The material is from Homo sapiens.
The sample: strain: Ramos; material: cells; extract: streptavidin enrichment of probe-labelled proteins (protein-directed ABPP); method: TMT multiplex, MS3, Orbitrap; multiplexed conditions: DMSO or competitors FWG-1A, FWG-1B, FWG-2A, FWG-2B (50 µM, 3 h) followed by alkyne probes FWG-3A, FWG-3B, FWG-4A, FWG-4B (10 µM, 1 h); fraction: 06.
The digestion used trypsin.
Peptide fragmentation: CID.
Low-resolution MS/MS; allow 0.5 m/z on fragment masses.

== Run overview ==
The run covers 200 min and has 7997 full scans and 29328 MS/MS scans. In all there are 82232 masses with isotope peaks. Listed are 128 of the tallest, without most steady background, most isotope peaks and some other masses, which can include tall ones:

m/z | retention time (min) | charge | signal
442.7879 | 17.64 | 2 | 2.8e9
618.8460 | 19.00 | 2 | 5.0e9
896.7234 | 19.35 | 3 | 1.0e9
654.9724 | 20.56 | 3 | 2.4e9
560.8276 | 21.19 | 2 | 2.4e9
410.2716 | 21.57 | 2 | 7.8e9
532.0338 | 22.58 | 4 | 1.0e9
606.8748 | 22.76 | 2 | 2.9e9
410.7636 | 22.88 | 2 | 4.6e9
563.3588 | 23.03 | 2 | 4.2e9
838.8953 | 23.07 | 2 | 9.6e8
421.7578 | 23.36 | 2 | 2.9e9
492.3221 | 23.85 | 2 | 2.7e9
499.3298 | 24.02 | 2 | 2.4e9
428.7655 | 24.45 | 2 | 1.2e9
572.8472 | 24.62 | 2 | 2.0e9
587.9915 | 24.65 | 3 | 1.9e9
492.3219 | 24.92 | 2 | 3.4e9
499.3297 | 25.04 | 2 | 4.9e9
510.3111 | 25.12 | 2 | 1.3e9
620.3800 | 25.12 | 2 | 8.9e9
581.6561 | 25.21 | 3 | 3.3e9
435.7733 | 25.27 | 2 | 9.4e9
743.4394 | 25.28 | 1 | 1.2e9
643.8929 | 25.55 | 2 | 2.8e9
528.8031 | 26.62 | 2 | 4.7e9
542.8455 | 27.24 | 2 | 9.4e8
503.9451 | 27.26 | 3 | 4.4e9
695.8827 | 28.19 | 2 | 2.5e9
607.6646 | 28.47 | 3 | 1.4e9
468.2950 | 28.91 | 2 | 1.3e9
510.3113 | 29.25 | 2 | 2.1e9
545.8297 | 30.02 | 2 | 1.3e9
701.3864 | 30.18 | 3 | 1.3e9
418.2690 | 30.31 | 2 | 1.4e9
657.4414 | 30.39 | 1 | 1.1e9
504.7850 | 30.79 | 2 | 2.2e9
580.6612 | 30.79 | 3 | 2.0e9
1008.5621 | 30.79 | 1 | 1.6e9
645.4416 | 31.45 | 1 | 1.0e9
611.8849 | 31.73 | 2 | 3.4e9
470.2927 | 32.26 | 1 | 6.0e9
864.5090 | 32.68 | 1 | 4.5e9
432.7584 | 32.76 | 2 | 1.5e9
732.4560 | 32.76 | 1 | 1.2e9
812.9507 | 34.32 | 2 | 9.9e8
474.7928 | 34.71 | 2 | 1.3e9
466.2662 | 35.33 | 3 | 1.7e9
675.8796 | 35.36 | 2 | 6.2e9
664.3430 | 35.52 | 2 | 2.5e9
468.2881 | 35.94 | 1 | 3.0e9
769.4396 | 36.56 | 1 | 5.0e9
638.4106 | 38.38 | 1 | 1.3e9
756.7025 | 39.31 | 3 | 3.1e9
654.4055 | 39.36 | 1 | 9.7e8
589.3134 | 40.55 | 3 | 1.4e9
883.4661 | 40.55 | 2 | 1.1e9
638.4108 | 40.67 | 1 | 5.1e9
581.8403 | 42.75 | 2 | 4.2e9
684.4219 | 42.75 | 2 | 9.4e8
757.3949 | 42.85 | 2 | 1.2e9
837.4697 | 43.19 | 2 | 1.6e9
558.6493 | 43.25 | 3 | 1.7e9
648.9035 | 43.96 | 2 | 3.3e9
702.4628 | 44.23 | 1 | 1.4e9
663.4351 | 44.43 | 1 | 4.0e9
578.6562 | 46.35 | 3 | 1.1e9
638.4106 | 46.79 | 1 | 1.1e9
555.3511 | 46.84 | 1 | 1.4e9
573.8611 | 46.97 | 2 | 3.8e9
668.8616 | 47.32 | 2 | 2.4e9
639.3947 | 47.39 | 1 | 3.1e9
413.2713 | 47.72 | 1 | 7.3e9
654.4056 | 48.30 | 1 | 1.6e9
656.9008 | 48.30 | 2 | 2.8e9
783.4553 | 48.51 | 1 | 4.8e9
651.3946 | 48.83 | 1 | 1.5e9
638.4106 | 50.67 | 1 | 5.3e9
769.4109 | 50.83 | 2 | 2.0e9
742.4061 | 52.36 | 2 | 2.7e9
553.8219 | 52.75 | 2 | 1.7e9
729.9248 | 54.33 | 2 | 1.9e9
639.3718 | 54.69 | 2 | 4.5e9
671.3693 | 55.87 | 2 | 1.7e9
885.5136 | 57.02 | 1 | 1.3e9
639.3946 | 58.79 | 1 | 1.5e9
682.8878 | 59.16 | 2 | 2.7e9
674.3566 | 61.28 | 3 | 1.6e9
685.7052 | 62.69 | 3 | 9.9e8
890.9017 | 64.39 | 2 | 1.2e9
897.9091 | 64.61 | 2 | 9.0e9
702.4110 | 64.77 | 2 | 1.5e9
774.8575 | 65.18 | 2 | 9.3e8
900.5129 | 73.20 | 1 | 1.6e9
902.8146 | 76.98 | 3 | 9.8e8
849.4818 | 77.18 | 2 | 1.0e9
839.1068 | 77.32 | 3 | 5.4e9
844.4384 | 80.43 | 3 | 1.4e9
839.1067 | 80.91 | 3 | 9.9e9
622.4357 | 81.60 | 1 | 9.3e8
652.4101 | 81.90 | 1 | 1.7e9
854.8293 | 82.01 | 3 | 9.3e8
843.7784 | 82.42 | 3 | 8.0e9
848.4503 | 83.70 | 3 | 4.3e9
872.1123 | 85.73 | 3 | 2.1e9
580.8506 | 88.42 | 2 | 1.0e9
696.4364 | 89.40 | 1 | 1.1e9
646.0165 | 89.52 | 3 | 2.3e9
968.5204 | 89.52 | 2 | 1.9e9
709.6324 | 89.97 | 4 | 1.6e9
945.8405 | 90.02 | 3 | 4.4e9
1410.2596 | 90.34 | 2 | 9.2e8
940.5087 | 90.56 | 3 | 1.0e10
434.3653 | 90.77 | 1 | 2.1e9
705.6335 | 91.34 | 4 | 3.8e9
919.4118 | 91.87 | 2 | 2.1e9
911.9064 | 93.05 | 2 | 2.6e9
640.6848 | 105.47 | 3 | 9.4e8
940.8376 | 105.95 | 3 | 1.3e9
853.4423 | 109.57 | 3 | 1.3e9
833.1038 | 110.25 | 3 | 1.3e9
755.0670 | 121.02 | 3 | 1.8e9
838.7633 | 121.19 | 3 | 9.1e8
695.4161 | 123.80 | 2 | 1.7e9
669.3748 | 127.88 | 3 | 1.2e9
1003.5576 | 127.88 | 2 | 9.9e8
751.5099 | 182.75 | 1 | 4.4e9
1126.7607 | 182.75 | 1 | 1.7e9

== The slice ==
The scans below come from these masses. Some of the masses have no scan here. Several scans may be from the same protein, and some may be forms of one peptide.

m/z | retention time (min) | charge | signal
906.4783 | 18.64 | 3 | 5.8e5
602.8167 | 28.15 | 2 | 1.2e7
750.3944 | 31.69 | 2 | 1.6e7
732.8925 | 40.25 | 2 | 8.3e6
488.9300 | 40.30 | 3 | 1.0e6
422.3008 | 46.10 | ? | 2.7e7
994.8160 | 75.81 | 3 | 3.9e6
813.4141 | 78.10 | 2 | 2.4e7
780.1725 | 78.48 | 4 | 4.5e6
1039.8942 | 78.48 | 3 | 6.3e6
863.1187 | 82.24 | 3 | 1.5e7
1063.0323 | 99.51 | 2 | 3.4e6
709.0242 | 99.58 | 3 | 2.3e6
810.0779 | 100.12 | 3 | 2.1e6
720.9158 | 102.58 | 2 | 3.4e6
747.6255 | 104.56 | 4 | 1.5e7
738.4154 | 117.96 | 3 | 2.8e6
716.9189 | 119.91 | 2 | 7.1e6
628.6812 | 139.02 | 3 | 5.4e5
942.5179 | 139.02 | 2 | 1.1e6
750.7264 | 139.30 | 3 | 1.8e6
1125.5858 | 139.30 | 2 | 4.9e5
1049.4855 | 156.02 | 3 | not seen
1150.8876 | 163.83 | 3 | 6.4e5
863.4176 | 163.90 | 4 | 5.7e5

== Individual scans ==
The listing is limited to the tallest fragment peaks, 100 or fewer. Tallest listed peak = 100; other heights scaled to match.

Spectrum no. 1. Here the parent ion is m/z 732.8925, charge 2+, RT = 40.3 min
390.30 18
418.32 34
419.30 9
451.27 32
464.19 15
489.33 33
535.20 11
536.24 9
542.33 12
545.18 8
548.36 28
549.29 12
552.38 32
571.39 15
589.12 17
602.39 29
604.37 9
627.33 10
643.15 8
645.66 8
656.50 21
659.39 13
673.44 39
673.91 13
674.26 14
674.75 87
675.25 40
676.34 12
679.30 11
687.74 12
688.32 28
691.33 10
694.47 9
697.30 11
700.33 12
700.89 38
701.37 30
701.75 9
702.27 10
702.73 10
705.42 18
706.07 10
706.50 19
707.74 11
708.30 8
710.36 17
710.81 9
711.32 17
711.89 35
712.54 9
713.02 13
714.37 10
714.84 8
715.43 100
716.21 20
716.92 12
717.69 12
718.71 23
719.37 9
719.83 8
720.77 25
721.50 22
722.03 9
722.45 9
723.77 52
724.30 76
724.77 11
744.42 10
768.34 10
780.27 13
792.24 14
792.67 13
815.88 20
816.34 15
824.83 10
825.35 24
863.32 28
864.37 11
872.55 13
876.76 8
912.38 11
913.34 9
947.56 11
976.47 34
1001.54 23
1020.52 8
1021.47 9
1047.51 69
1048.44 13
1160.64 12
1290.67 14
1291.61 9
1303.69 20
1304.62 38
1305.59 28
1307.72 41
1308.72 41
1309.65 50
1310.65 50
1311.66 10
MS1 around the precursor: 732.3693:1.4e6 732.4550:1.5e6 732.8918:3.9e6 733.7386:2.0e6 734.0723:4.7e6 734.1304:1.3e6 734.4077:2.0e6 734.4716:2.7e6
Fragment ions: a1 (390.30) | b1 (418.32) | b1 M+1 (419.30) | y3 (464.19) | b2 (489.33) | b3 (602.39) | b4 (673.44) | parent-H2O^2+ (723.77) | b5 (744.42) | y6 (792.24) | y7 (863.32) | y7 M+1 (864.37) | b6 (872.55) | y8 (976.47) | b7 (1001.54) | y9 (1047.51) | y9 M+1 (1048.44) | b9 (1290.67) | b9 M+1 (1291.61)
Suggested sequence: (+304.21)-LALAAQEC(+57.02)ER
Certainty: 99%
Other contenders: none found

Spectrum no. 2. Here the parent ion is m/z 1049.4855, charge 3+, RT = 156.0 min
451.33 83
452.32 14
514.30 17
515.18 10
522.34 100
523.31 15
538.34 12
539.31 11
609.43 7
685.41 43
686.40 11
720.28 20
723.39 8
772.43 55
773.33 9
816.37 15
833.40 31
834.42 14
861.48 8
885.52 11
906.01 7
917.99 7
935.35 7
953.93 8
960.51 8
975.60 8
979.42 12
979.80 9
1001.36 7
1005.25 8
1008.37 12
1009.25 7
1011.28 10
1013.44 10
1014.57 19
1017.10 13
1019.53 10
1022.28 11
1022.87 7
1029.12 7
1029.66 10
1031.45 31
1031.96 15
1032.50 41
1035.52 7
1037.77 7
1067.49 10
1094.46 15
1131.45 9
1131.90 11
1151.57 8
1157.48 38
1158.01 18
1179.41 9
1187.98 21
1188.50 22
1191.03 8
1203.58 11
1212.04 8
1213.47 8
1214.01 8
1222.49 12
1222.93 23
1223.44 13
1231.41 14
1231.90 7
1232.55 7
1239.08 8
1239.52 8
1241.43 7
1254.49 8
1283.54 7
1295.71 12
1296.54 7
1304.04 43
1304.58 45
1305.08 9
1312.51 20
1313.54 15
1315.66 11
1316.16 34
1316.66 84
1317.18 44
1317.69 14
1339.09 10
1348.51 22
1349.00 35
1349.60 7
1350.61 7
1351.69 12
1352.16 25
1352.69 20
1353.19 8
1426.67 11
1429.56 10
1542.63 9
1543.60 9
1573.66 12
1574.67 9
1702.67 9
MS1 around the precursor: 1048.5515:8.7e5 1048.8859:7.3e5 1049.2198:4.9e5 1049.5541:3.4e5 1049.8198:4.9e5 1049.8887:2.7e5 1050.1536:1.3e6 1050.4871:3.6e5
Fragment ions: y1 (451.33) | y1 M+1 (452.32) | y2 (522.34) | y2 M+1 (523.31) | y3 (685.41) | y3 M+1 (686.40) | b6 (720.28) | y4 (772.43) | y4 M+1 (773.33) | b7-NH3 (816.37) | b7 (833.40) | b7 M+1 (834.42) | y5 (885.52) | y13^2+ (917.99) | y14^2+ (953.93) | b17-H2O^2+ (1008.37) | y6 (1014.57) | b9 (1094.46) | b19^2+ (1131.45) | y17^2+ (1157.48) | b20^2+ (1188.50) | a10 (1213.47) | y18^2+ (1214.01) | b21-H2O^2+ (1222.49) | b10 (1241.43) | b22-H2O^2+ (1304.04) | b11 (1312.51) | b11 M+1 (1313.54) | b23^2+ (1349.00) | b12 or y10-H2O (1426.67) | b13 (1573.66) | b13 M+1 (1574.67) | b14 (1702.67)
Suggested sequence: FDENDVITC(+57.02)FANFESDEVELSYAK(+304.21)
Certainty: 99%
Other contenders: none found

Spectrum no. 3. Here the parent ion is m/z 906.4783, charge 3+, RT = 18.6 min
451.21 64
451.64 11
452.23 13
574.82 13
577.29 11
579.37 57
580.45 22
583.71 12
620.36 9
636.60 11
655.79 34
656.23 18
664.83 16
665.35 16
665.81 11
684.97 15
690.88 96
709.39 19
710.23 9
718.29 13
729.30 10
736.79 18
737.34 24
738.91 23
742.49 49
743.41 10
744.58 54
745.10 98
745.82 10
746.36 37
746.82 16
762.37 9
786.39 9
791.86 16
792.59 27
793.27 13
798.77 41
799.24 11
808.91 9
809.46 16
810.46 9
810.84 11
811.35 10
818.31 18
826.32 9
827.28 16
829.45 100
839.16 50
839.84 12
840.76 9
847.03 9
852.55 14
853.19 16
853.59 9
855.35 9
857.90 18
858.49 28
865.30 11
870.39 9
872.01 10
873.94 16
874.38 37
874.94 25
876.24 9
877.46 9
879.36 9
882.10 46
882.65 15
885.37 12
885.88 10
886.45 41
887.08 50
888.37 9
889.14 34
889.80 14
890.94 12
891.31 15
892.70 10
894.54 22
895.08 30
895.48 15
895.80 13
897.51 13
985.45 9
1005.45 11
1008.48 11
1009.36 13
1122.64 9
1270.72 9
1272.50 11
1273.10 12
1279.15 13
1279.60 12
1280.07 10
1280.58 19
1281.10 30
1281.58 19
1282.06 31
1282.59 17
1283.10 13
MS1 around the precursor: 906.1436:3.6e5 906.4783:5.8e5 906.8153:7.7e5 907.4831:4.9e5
Fragment ions: y1 (451.21) | y3 (709.39) | y3 M+1 (710.23) | y14^2+ (811.35) | b14^2+ or y15^2+ (855.35) | y5-NH3 or b3-H2O (877.46) | y5 (894.54) | y6 (1008.48) | b9 (1281.58)
Suggested sequence: (+304.21)-K(+304.21)SAGGSGGAGGGEQNGQEEK(+304.21)
Certainty: 95%
Other contenders: none found

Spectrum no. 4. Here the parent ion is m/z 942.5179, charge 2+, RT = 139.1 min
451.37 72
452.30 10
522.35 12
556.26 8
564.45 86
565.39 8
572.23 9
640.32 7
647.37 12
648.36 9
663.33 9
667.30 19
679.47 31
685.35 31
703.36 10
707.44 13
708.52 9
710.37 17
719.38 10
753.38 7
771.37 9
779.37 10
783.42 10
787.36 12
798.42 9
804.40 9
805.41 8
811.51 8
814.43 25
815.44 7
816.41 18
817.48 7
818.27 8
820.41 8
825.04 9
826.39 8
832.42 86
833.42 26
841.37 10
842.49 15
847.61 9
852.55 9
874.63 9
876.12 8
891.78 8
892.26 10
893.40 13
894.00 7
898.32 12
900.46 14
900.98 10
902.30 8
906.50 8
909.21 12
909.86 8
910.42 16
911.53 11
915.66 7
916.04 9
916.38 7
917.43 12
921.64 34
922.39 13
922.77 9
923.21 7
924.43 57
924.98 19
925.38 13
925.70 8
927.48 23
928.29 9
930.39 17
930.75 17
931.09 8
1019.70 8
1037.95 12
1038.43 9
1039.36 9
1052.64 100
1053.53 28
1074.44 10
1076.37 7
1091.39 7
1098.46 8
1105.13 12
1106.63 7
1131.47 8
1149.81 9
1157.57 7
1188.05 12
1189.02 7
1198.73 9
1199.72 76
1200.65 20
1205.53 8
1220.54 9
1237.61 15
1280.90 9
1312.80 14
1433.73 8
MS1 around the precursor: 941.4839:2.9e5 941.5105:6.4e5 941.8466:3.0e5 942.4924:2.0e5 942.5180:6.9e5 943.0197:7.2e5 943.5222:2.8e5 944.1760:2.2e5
Fragment ions: y1 (451.37) | y1 M+1 (452.30) | y2 (564.45) | y2 M+1 (565.39) | b5 (572.23) | b6-H2O (667.30) | y3 (679.47) | b6 (685.35) | b7-H2O (814.43) | b7 (832.42) | b7 M+1 (833.42) | y4 (842.49) | b8-H2O (927.48) | b8-H2O M+1 (928.29) | y6 (1052.64) | y6 M+1 (1053.53) | y7 (1199.72) | y7 M+1 (1200.65) | b10 (1205.53) | y8 (1312.80) | b12 (1433.73)
Suggested sequence: EELEALFLPYDLK(+304.21)
Certainty: 99%
Other contenders: none found

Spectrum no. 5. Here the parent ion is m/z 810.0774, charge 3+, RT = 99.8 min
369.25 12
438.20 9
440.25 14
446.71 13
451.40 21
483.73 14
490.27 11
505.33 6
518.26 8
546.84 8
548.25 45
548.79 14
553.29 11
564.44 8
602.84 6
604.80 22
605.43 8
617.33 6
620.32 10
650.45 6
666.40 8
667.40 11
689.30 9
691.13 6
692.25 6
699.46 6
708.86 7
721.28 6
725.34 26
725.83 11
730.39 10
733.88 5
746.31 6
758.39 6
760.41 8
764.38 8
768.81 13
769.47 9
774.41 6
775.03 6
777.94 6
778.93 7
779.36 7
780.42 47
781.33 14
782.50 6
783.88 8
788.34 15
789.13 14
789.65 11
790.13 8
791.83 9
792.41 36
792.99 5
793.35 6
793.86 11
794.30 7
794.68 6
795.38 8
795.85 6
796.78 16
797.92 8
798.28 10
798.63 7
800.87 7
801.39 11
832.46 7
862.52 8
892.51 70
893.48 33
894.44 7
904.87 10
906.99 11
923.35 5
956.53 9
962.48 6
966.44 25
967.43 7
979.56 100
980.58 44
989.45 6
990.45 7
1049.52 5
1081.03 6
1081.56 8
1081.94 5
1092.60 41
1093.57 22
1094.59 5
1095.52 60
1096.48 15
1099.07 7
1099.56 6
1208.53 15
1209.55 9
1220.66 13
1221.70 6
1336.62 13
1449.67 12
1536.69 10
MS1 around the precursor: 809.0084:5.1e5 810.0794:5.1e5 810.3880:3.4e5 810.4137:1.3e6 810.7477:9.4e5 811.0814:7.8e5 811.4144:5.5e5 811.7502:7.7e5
Fragment ions: y3 (369.25) | y4 (440.25) | y9^2+ (490.27) | b2 (505.33) | y10^2+ (546.84) | b6^2+ (548.25) | y5 (553.29) | b7^2+ (604.80) | b3 (620.32) | y6 (666.40) | y12^2+ (667.40) | b9^2+ (725.34) | b10^2+ (768.81) | b4 (780.42) | b4 M+1 (781.33) | y7 (795.38) | y8 (892.51) | y8 M+1 (893.48) | y15^2+ (904.87) | b5 (966.44) | b5 M+1 (967.43) | y9 (979.56) | y9 M+1 (980.58) | y10 (1092.60) | y10 M+1 (1093.57) | b6 (1095.52) | b6 M+1 (1096.48) | b16^2+ (1099.07) | b7 (1208.53) | b7 M+1 (1209.55) | y11 (1220.66) | y11 M+1 (1221.70) | b8 (1336.62) | b9 (1449.67) | b10 (1536.69)
Suggested sequence: (+304.21)-AEDC(+57.02)WELQISPELLAHGR
Certainty: 99%
Other contenders: none found

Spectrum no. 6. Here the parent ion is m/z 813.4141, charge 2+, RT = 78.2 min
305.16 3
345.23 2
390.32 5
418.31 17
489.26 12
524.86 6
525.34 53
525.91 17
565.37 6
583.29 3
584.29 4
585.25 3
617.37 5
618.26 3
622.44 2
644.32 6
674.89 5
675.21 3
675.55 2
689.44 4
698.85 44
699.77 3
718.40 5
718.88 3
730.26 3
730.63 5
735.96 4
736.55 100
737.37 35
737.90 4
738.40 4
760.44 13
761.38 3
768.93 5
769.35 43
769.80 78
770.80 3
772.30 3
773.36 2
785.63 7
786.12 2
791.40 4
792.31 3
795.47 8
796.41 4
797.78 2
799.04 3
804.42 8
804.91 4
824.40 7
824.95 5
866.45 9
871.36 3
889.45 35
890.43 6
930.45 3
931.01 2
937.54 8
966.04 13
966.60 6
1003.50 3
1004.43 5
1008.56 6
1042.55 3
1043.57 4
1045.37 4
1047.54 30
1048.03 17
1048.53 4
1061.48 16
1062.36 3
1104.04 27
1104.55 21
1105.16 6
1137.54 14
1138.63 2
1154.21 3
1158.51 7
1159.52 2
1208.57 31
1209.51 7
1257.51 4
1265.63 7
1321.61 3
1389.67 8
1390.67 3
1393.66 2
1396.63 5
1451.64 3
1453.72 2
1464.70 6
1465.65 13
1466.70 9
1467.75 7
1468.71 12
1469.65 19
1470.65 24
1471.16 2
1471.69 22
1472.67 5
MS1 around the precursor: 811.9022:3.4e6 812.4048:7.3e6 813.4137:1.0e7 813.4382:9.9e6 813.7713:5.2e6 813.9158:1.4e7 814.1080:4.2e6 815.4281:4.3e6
Fragment ions: y5^2+ (345.23) | a1 (390.32) | b1 (418.31) | y3 (489.26) | b2 (565.37) | b3 (622.44) | y5 (689.44) | y6 (760.44) | y6 M+1 (761.38) | parent-H2O^2+ (804.42) | b5 (866.45) | y7-H2O (871.36) | y7 (889.45) | y7 M+1 (890.43) | b6 (937.54) | y8 (1004.43) | b7 (1008.56) | y9-H2O (1043.57) | y9 (1061.48) | y9 M+1 (1062.36) | b8 (1137.54) | b8 M+1 (1138.63) | y10 (1208.57) | y10 M+1 (1209.51) | b9 (1265.63) | b10 (1451.64)
Suggested sequence: (+304.21)-LFGDEAAEQWR
Certainty: 99%
Other contenders: none found

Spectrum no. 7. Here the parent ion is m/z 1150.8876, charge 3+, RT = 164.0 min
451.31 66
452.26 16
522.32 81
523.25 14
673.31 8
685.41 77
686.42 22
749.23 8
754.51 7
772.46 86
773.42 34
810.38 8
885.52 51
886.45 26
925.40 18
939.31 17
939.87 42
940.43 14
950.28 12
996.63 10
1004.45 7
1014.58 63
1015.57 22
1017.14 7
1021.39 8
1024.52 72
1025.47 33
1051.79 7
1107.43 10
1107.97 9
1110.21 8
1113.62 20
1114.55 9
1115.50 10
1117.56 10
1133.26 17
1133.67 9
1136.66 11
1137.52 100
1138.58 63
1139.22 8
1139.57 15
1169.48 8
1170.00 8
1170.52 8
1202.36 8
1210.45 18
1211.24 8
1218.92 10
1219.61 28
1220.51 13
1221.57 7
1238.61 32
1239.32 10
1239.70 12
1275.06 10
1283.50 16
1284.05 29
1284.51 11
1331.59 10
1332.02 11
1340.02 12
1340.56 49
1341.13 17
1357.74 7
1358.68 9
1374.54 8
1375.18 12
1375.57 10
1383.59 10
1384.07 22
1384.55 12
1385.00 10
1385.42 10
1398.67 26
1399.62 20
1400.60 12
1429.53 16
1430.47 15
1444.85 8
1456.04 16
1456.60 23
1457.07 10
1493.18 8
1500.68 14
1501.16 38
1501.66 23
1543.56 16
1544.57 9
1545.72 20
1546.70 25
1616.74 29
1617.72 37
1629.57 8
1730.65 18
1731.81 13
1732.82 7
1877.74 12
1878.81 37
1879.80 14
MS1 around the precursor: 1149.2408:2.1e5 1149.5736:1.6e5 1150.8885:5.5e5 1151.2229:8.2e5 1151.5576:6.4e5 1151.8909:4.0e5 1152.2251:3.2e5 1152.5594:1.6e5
Relative to scan 2, this peptide measures about 304.21 Da heavier. Shared peaks include scan 2's y1, y2, y3, y4, y5 and y6. Moved by the same mass: scan 2's b6 to 1024.52, b7 to 1137.52, b9 to 1398.67, b10 to 1545.72, b11 to 1616.74.
Fragment ions: y1 (451.31) | y2 (522.32) | y2 M+1 (523.25) | y3 (685.41) | y3 M+1 (686.42) | y4-H2O (754.51) | y4 (772.46) | y4 M+1 (773.42) | b4 (810.38) | y5 (885.52) | y5 M+1 (886.45) | b5 (925.40) | b13^2+ (939.87) | b14^2+ (1004.45) | y6 (1014.58) | y6 M+1 (1015.57) | b6 (1024.52) | b6 M+1 (1025.47) | y7 (1113.62) | y7 M+1 (1114.55) | b7 (1137.52) | b7 M+1 (1138.58) | b17^2+ (1170.00) | b8 (1238.61) | b19^2+ (1284.05) | b20^2+ (1340.56) | y9 (1357.74) | b21^2+ (1384.07) | b9 (1398.67) | b9 M+1 (1399.62) | y10 (1444.85) | b23^2+ (1501.16) | b10 (1545.72) | b11 (1616.74)
Suggested sequence: (+304.21)-FDENDVITC(+57.02)FANFESDEVELSYAK(+304.21)
Certainty: 99%
Other contenders: none found

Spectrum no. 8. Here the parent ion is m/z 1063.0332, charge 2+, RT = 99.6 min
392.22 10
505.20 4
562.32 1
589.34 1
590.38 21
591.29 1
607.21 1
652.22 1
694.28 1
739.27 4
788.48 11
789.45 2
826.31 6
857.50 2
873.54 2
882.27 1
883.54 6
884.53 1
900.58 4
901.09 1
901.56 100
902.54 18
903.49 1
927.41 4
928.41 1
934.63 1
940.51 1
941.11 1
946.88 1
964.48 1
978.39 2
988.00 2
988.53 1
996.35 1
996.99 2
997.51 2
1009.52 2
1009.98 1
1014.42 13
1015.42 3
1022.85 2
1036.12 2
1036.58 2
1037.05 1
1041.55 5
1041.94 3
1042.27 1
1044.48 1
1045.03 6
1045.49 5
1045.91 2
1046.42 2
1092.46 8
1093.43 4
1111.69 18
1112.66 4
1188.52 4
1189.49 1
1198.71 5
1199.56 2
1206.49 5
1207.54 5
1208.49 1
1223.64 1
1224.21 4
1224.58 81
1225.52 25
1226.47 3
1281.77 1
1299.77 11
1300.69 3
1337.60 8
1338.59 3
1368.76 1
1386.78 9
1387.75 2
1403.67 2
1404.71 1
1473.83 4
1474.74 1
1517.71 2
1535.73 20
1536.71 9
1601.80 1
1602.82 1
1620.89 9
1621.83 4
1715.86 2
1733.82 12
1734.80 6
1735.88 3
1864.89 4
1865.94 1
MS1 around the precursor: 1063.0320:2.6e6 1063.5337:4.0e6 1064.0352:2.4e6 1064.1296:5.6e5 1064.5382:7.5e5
Fragment ions: b1 (392.22) | y4 (505.20) | b3 (590.38) | b3 M+1 (591.29) | y5 (652.22) | y6 (739.27) | b5 (788.48) | b5 M+1 (789.45) | y7 (826.31) | b6-H2O (883.54) | b6-H2O M+1 (884.53) | b6 (901.56) | b6 M+1 (902.54) | y8 (927.41) | y8 M+1 (928.41) | y9 (1014.42) | y9 M+1 (1015.42) | b8 (1111.69) | b8 M+1 (1112.66) | b9 (1198.71) | b9 M+1 (1199.56) | y11-H2O (1206.49) | y11-NH3 (1207.54) | y11-NH3 M+1 (1208.49) | y11 (1224.58) | y11 M+1 (1225.52) | b10 (1299.77) | b10 M+1 (1300.69) | y12 (1337.60) | y12 M+1 (1338.59) | b11 (1386.78) | b11 M+1 (1387.75) | b12 (1473.83) | b12 M+1 (1474.74) | y14 (1535.73) | y14 M+1 (1536.71) | b13 (1620.89) | b13 M+1 (1621.83) | y16 (1733.82) | y16 M+1 (1734.80) | b14 (1735.88) | b15 (1864.89) | b15 M+1 (1865.94)
Suggested sequence: (+304.21)-SPTPTLPLSTSSFDEQN
Certainty: 99%
Other contenders: none found

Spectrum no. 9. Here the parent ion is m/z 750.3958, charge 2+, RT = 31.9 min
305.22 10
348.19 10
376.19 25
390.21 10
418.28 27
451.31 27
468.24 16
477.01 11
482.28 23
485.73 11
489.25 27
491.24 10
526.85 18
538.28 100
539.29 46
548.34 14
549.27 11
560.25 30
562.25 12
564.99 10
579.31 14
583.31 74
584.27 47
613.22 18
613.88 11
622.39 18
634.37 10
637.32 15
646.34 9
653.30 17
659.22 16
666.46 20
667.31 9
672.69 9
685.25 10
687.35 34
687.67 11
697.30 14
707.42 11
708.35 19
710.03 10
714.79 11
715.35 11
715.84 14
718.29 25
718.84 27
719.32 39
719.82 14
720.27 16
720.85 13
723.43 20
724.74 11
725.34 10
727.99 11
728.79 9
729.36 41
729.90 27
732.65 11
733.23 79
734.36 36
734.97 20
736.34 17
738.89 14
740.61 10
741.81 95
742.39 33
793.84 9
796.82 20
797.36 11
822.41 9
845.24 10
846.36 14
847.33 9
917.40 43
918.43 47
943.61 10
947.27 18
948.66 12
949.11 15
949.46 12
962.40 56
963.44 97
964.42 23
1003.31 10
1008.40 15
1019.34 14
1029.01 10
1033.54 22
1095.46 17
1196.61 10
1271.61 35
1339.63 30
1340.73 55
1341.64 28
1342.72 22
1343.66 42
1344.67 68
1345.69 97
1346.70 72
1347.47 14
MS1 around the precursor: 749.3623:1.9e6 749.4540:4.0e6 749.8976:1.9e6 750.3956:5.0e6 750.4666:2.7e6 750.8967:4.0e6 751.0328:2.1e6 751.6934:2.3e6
Fragment ions: y1 (451.31) | b1 (468.24) | y2 (538.28) | y2 M+1 (539.29) | b2 (583.31) | y3 (653.30) | a3 (718.29) | y5 (917.40) | b5 (962.40)
Suggested sequence: (+304.21)-YDYTDSK(+304.21)
Certainty: 90%
Other contenders: none found

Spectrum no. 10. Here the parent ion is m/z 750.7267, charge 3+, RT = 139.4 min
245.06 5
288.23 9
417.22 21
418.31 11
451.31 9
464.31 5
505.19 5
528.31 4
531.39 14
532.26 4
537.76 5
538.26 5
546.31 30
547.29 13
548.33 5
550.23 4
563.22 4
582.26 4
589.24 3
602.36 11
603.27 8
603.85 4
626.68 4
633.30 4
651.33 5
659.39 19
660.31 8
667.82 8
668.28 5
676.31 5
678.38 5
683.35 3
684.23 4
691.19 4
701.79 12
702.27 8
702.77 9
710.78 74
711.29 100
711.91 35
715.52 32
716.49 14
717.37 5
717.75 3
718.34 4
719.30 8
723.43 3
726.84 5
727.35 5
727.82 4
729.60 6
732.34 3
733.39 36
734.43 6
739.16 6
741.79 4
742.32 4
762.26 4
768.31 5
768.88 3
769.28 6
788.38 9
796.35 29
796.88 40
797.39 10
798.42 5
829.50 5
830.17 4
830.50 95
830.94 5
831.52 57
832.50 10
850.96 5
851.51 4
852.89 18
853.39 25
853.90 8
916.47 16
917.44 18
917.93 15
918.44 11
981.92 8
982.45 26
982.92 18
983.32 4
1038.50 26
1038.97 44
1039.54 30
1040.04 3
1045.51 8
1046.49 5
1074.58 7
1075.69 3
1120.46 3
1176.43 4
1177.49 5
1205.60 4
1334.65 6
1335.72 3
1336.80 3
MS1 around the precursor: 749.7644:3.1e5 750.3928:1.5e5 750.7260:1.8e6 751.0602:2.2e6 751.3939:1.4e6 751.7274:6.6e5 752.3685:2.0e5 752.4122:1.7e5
Fragment ions: y2 (288.23) | y3 (417.22) | y4-H2O (528.31) | b2 (531.39) | b2 M+1 (532.26) | y4 (546.31) | y4 M+1 (547.29) | b3 (602.36) | y5 (659.39) | y5 M+1 (660.31) | b9^2+ (667.82) | y11-H2O^2+ (701.79) | y11^2+ (711.29) | b4 (715.52) | b4 M+1 (716.49) | y12^2+ (768.31) | y6 (788.38) | b11^2+ (796.88) | b5 (830.50) | b12^2+ (853.39) | y7 (916.47) | b13^2+ (917.93) | b14^2+ (982.45) | b15^2+ (1038.97) | y8 (1045.51) | y8 M+1 (1046.49) | b7 (1074.58) | b7 M+1 (1075.69) | b8 (1205.60) | b9 (1334.65) | b9 M+1 (1335.72)
Suggested sequence: (+304.21)-LLALDPM(+15.99)MEQEIEEIR
Certainty: 98%
Other contenders: none found

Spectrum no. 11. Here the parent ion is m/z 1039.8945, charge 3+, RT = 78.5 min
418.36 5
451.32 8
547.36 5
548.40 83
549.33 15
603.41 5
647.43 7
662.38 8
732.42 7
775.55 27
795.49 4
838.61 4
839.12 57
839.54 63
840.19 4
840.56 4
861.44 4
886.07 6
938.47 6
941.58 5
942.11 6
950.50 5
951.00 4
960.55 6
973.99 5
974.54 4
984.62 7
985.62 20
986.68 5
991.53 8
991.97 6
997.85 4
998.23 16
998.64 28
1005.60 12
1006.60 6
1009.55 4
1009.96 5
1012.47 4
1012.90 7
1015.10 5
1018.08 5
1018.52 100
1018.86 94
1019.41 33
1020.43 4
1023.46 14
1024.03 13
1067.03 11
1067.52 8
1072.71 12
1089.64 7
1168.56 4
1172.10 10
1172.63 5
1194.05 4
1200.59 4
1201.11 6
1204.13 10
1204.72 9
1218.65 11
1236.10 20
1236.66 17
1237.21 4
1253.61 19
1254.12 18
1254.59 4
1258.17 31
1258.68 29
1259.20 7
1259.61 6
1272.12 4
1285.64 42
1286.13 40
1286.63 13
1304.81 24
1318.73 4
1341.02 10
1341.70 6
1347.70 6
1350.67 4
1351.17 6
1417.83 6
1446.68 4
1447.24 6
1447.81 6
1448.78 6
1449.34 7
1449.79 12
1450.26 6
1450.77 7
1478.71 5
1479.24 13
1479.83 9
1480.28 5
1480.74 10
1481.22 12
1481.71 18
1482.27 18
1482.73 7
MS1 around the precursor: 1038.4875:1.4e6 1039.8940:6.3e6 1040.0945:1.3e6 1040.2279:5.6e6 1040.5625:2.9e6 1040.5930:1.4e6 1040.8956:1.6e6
Fragment ions: b1 (418.36) | y1 (451.32) | y2 (548.40) | y2 M+1 (549.33) | b3 (603.41) | y3 (647.43) | b4 (732.42) | y5 (775.55) | y21^3+ (839.54) | b5 (861.44) | y15^2+ (886.07) | b14^2+ (938.47) | b6 (960.55) | b15^2+ (973.99) | y7 (985.62) | y7 M+1 (986.68) | b16^2+ (1023.46) | b17^2+ (1067.03) | y8 (1072.71) | b7 (1089.64) | b19^2+ (1172.10) | b8 (1218.65) | b21^2+ (1236.10) | y21^2+ (1258.17) | b22^2+ (1285.64) | b9 (1347.70) | y23^2+ (1350.67)
Suggested sequence: (+304.21)-LGQEEVEEERGPAM(+15.99)AVSPLGAVPK(+304.21)
Certainty: 99%
Other contenders: none found

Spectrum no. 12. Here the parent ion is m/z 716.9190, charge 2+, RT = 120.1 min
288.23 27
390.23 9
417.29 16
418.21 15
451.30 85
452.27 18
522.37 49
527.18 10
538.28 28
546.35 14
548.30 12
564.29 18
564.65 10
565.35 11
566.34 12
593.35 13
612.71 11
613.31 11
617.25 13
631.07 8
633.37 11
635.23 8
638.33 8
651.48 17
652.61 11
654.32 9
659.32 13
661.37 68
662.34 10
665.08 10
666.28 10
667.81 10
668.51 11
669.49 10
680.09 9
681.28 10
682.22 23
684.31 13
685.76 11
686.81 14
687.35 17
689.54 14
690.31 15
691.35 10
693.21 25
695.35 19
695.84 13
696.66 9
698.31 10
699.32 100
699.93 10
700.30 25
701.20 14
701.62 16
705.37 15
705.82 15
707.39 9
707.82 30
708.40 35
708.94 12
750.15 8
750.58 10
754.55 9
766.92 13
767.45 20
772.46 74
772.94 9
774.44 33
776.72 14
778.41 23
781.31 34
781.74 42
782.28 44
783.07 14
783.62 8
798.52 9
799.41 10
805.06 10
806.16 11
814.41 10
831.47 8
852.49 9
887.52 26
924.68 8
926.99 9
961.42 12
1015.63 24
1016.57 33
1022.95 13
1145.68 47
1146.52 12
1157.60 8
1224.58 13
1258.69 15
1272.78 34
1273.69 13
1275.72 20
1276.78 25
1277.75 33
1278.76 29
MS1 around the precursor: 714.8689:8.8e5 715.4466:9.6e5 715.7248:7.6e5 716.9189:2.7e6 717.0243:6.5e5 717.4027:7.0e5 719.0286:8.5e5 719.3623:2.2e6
Fragment ions: y2 (288.23) | a1 (390.23) | y3 (417.29) | b2 or y4 (546.35) | a3 (633.37) | y5 (659.32) | b3 (661.37) | b3 M+1 (662.34) | parent-H2O^2+ (708.40) | y6 (772.46) | b4 (774.44) | y7 or b5 (887.52) | y8 (1015.63) | b6 (1016.57) | b7 (1145.68) | b7 M+1 (1146.52) | b8 (1258.69)
Suggested sequence: (+304.21)-LQDLIEEIR
Certainty: 99%
Other contenders: none found

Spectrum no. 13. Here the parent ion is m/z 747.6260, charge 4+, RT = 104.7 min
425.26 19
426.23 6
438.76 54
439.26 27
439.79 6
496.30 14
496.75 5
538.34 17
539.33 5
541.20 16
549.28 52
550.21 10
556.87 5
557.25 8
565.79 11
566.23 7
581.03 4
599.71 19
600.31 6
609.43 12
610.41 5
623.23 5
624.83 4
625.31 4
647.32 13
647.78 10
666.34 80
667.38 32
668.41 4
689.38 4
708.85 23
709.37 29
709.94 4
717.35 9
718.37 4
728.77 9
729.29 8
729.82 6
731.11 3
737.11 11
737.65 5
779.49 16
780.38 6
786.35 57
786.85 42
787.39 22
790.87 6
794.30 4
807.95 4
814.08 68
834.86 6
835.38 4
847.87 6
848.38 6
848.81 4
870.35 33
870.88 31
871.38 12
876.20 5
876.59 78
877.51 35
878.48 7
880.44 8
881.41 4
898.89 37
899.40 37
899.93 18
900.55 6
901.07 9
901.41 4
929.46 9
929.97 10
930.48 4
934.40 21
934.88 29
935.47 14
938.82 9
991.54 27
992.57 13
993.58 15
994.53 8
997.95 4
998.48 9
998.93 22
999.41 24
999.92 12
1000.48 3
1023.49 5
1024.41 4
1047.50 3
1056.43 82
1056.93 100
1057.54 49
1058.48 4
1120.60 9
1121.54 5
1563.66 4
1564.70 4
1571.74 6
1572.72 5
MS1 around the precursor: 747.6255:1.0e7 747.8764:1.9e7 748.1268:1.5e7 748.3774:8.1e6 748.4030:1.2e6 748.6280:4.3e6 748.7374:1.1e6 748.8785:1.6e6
Fragment ions: y3 (425.26) | y3 M+1 (426.23) | y8^2+ (438.76) | y9^2+ (496.30) | y4 (538.34) | y4 M+1 (539.33) | b2 (549.28) | b2 M+1 (550.21) | b7^2+ or y16^3+ (565.79) | y5 (609.43) | y5 M+1 (610.41) | y12^2+ (624.83) | b8^2+ (647.32) | y6 (666.34) | y6 M+1 (667.38) | y14^2+ (709.37) | b4 (717.35) | b4 M+1 (718.37) | b9^2+ (728.77) | y7 (779.49) | y7 M+1 (780.38) | b10^2+ (786.35) | y22^3+ (814.08) | b11^2+ (834.86) | y16^2+ (847.87) | b12^2+ (870.35) | y8 (876.59) | y8 M+1 (877.51) | b5 (880.44) | b5 M+1 (881.41) | b13^2+ (899.40) | y17^2+ (929.46) | b14^2+ (934.88) | b23^3+ (938.82) | y9 (991.54) | y9 M+1 (992.57) | b6 (993.58) | b6 M+1 (994.53) | y18^2+ (998.48) | b15^2+ (999.41) | b16^2+ (1056.93) | y10 (1120.60) | y10 M+1 (1121.54) | b10 (1571.74) | b10 M+1 (1572.72)
Suggested sequence: (+304.21)-EDPAYLHYYDPAGAEDPLGAIHLR
Certainty: 99%
Other contenders: none found

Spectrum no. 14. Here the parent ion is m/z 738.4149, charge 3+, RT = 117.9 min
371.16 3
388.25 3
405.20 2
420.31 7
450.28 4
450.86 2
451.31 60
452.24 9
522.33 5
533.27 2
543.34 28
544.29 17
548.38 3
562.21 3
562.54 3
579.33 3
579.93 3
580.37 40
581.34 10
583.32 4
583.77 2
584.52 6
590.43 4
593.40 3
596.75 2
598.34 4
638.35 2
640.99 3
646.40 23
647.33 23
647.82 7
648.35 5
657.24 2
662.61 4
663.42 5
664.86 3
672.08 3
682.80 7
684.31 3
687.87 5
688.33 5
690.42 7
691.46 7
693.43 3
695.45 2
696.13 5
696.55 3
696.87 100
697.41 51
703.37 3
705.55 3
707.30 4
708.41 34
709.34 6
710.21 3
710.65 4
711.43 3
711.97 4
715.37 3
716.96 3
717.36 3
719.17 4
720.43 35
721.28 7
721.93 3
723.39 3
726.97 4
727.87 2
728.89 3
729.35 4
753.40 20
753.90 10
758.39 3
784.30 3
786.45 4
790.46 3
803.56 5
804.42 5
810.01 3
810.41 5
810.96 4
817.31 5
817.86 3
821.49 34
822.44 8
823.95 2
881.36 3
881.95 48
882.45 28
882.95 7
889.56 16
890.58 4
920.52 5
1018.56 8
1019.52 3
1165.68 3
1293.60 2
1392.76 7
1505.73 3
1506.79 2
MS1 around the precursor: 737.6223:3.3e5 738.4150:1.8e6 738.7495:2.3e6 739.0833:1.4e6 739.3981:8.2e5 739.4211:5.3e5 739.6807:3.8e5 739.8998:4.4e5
Fragment ions: b1 (420.31) | y1 (451.31) | y1 M+1 (452.24) | b2 (533.27) | y2 (580.37) | y2 M+1 (581.34) | b8^2+ (583.32) | y7^2+ (598.34) | b3 (646.40) | b9^2+ (647.33) | y3-H2O (690.42) | b10^2+ (696.87) | y3 (708.41) | y3 M+1 (709.34) | b4-H2O (715.37) | b11^2+ (753.40) | b5 (790.46) | y4-NH3 (804.42) | y4 (821.49) | y4 M+1 (822.44) | b13^2+ (881.95) | b6 (889.56) | b6 M+1 (890.58) | y5 (920.52) | b7 (1018.56) | b7 M+1 (1019.52) | b8 (1165.68) | b9 (1293.60) | b10 (1392.76) | b11 (1505.73) | b11 M+1 (1506.79)
Suggested sequence: (+304.21)-DIISGVEM(+15.99)QVLQEK(+304.21)
Certainty: 99%
Other contenders: none found

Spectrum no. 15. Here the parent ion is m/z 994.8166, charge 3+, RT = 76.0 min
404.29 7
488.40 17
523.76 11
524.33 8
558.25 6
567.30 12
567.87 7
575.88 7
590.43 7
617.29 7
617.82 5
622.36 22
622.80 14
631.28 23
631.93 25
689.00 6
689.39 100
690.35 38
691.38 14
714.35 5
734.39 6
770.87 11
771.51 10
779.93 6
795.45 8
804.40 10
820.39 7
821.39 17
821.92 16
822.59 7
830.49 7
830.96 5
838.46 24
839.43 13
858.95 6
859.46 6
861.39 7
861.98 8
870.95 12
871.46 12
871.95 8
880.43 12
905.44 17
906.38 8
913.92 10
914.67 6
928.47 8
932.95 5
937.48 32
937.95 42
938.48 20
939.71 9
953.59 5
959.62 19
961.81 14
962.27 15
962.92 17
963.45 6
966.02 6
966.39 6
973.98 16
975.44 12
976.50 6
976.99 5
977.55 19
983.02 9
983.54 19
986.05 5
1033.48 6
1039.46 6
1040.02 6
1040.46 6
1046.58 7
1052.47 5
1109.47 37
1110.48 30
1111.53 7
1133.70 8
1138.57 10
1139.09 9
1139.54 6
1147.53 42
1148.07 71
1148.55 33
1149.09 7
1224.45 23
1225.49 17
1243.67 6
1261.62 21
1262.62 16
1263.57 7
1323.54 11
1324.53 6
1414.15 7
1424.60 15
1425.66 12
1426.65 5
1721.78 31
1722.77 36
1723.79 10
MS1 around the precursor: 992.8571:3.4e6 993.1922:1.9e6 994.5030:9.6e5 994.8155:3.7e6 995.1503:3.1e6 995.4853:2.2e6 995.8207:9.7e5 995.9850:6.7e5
Fragment ions: b1 (404.29) | b6^2+ (488.40) | b7^2+ (523.76) | b8^2+ (567.30) | b3 (590.43) | b9^2+ (631.28) | y6 (689.39) | y6 M+1 (690.35) | b12-H2O^2+ (770.87) | b12^2+ (779.93) | y7 (804.40) | b5-H2O (820.39) | b13-H2O^2+ or b5-NH3 (821.39) | b13^2+ (830.49) | b5 (838.46) | b5 M+1 (839.43) | y16^2+ (861.39) | b14-H2O^2+ (870.95) | b14^2+ (880.43) | y8 (905.44) | y8 M+1 (906.38) | b15-H2O^2+ (928.47) | b15^2+ (937.95) | b16^2+ (966.02) | b6 (975.44) | b6 M+1 (976.50) | b17^2+ (1039.46) | b7 (1046.58) | y9 (1052.47) | y10 (1109.47) | y10 M+1 (1110.48) | b8 (1133.70) | b19-H2O^2+ (1138.57) | b19^2+ (1147.53) | y11 (1224.45) | y11 M+1 (1225.49) | b9-H2O (1243.67) | b9 or y23^2+ (1261.62) | y12 (1323.54) | y12 M+1 (1324.53) | y13 (1424.60) | y13 M+1 (1425.66) | y16 (1721.78) | y16 M+1 (1722.77)
Suggested sequence: (+304.21)-VGETFHASQPSLTVDGFTDPSNSER
Certainty: 99%
Other contenders: none found

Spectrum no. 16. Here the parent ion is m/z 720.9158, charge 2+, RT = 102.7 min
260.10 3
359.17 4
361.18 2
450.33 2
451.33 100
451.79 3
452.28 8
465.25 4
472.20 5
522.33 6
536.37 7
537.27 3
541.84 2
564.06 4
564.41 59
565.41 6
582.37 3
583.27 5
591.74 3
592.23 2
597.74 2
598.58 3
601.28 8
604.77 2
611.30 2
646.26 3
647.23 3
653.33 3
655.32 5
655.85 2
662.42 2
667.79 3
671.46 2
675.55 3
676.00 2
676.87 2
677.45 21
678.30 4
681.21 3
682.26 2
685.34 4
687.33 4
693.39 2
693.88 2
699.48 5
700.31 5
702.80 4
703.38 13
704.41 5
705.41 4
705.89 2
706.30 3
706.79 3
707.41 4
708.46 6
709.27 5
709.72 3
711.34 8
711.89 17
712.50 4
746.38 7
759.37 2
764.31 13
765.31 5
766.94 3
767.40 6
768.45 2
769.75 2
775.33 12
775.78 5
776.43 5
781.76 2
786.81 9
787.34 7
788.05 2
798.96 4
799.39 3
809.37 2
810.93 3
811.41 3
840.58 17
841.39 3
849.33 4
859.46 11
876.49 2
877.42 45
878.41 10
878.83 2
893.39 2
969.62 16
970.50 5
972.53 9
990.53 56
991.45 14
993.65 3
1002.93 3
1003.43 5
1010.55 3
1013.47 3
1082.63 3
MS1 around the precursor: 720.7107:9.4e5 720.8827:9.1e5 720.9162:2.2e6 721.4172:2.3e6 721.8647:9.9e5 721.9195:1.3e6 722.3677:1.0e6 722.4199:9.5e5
Fragment ions: b3 (260.10) | b4 (359.17) | y1 (451.33) | b5 (472.20) | y2 (564.41) | y2 M+1 (565.41) | b6-H2O (583.27) | b6 (601.28) | y3 (677.45) | y3 M+1 (678.30) | parent-H2O^2+ (711.89) | b7-H2O (746.38) | b7 (764.31) | b7 M+1 (765.31) | y4 (840.58) | y4 M+1 (841.39) | b8-H2O (859.46) | b8 (877.42) | b8 M+1 (878.41) | y5 (969.62) | y5 M+1 (970.50) | b9-H2O (972.53) | b9 (990.53) | b9 M+1 (991.45) | y6 (1082.63)
Suggested sequence: SGDVIEYLLK(+304.21)
Certainty: 99%
Other contenders: none found

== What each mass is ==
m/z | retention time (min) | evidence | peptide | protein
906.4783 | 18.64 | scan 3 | (+304.21)-K(+304.21)SAGGSGGAGGGEQNGQEEK(+304.21) | SMAD2
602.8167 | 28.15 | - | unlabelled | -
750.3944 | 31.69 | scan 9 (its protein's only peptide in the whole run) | (+304.21)-YDYTDSK(+304.21) | PARN (rests on one peptide)
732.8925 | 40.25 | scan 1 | (+304.21)-LALAAQEC(+57.02)ER | VARS2
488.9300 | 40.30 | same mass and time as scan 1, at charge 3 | (+304.21)-LALAAQEC(+57.02)ER | VARS2
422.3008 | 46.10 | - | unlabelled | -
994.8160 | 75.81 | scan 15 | (+304.21)-VGETFHASQPSLTVDGFTDPSNSER | SMAD2
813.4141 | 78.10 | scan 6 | (+304.21)-LFGDEAAEQWR | TYSND1
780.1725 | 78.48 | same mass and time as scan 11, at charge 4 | (+304.21)-LGQEEVEEERGPAM(+15.99)AVSPLGAVPK(+304.21) | TYSND1
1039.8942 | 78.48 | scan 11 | (+304.21)-LGQEEVEEERGPAM(+15.99)AVSPLGAVPK(+304.21) | TYSND1
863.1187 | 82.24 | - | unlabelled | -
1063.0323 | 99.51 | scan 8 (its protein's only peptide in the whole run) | (+304.21)-SPTPTLPLSTSSFDEQN | PRR11 (rests on one peptide)
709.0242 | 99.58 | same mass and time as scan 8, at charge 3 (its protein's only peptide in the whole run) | (+304.21)-SPTPTLPLSTSSFDEQN | PRR11 (rests on one peptide)
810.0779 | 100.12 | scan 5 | (+304.21)-AEDC(+57.02)WELQISPELLAHGR | KIF22
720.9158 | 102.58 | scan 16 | SGDVIEYLLK(+304.21) | VARS2
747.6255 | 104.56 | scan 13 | (+304.21)-EDPAYLHYYDPAGAEDPLGAIHLR | PLEK
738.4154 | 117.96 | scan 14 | (+304.21)-DIISGVEM(+15.99)QVLQEK(+304.21) | VARS2
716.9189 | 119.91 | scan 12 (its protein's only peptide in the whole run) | (+304.21)-LQDLIEEIR | AP1G2 (rests on one peptide)
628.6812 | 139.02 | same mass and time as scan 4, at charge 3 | EELEALFLPYDLK(+304.21) | NAT10
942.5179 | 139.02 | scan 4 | EELEALFLPYDLK(+304.21) | NAT10
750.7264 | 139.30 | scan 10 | (+304.21)-LLALDPM(+15.99)MEQEIEEIR | STK4
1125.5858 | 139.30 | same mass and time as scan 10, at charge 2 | (+304.21)-LLALDPM(+15.99)MEQEIEEIR | STK4
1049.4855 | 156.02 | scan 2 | FDENDVITC(+57.02)FANFESDEVELSYAK(+304.21) | HNRNPU
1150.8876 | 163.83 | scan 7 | (+304.21)-FDENDVITC(+57.02)FANFESDEVELSYAK(+304.21) | HNRNPU
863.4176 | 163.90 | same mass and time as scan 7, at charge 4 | (+304.21)-FDENDVITC(+57.02)FANFESDEVELSYAK(+304.21) | HNRNPU

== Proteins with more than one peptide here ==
- Scans 1, 14 and 16: 3 peptides of Valine--tRNA ligase, mitochondrial (VARS2, Q5ST30). These scans cover residues 468-477, 671-684 and 786-795 of its 1063 residues.
- Scans 3 and 15: 2 peptides of Mothers against decapentaplegic homolog 2 (SMAD2, Q15796). These scans cover residues 20-39 and 286-310 of its 467 residues.
- Scans 6 and 11: 2 peptides of Peroxisomal leader peptide-processing protease (TYSND1, Q2T9J0). These scans cover residues 150-160 and 192-215 of its 566 residues.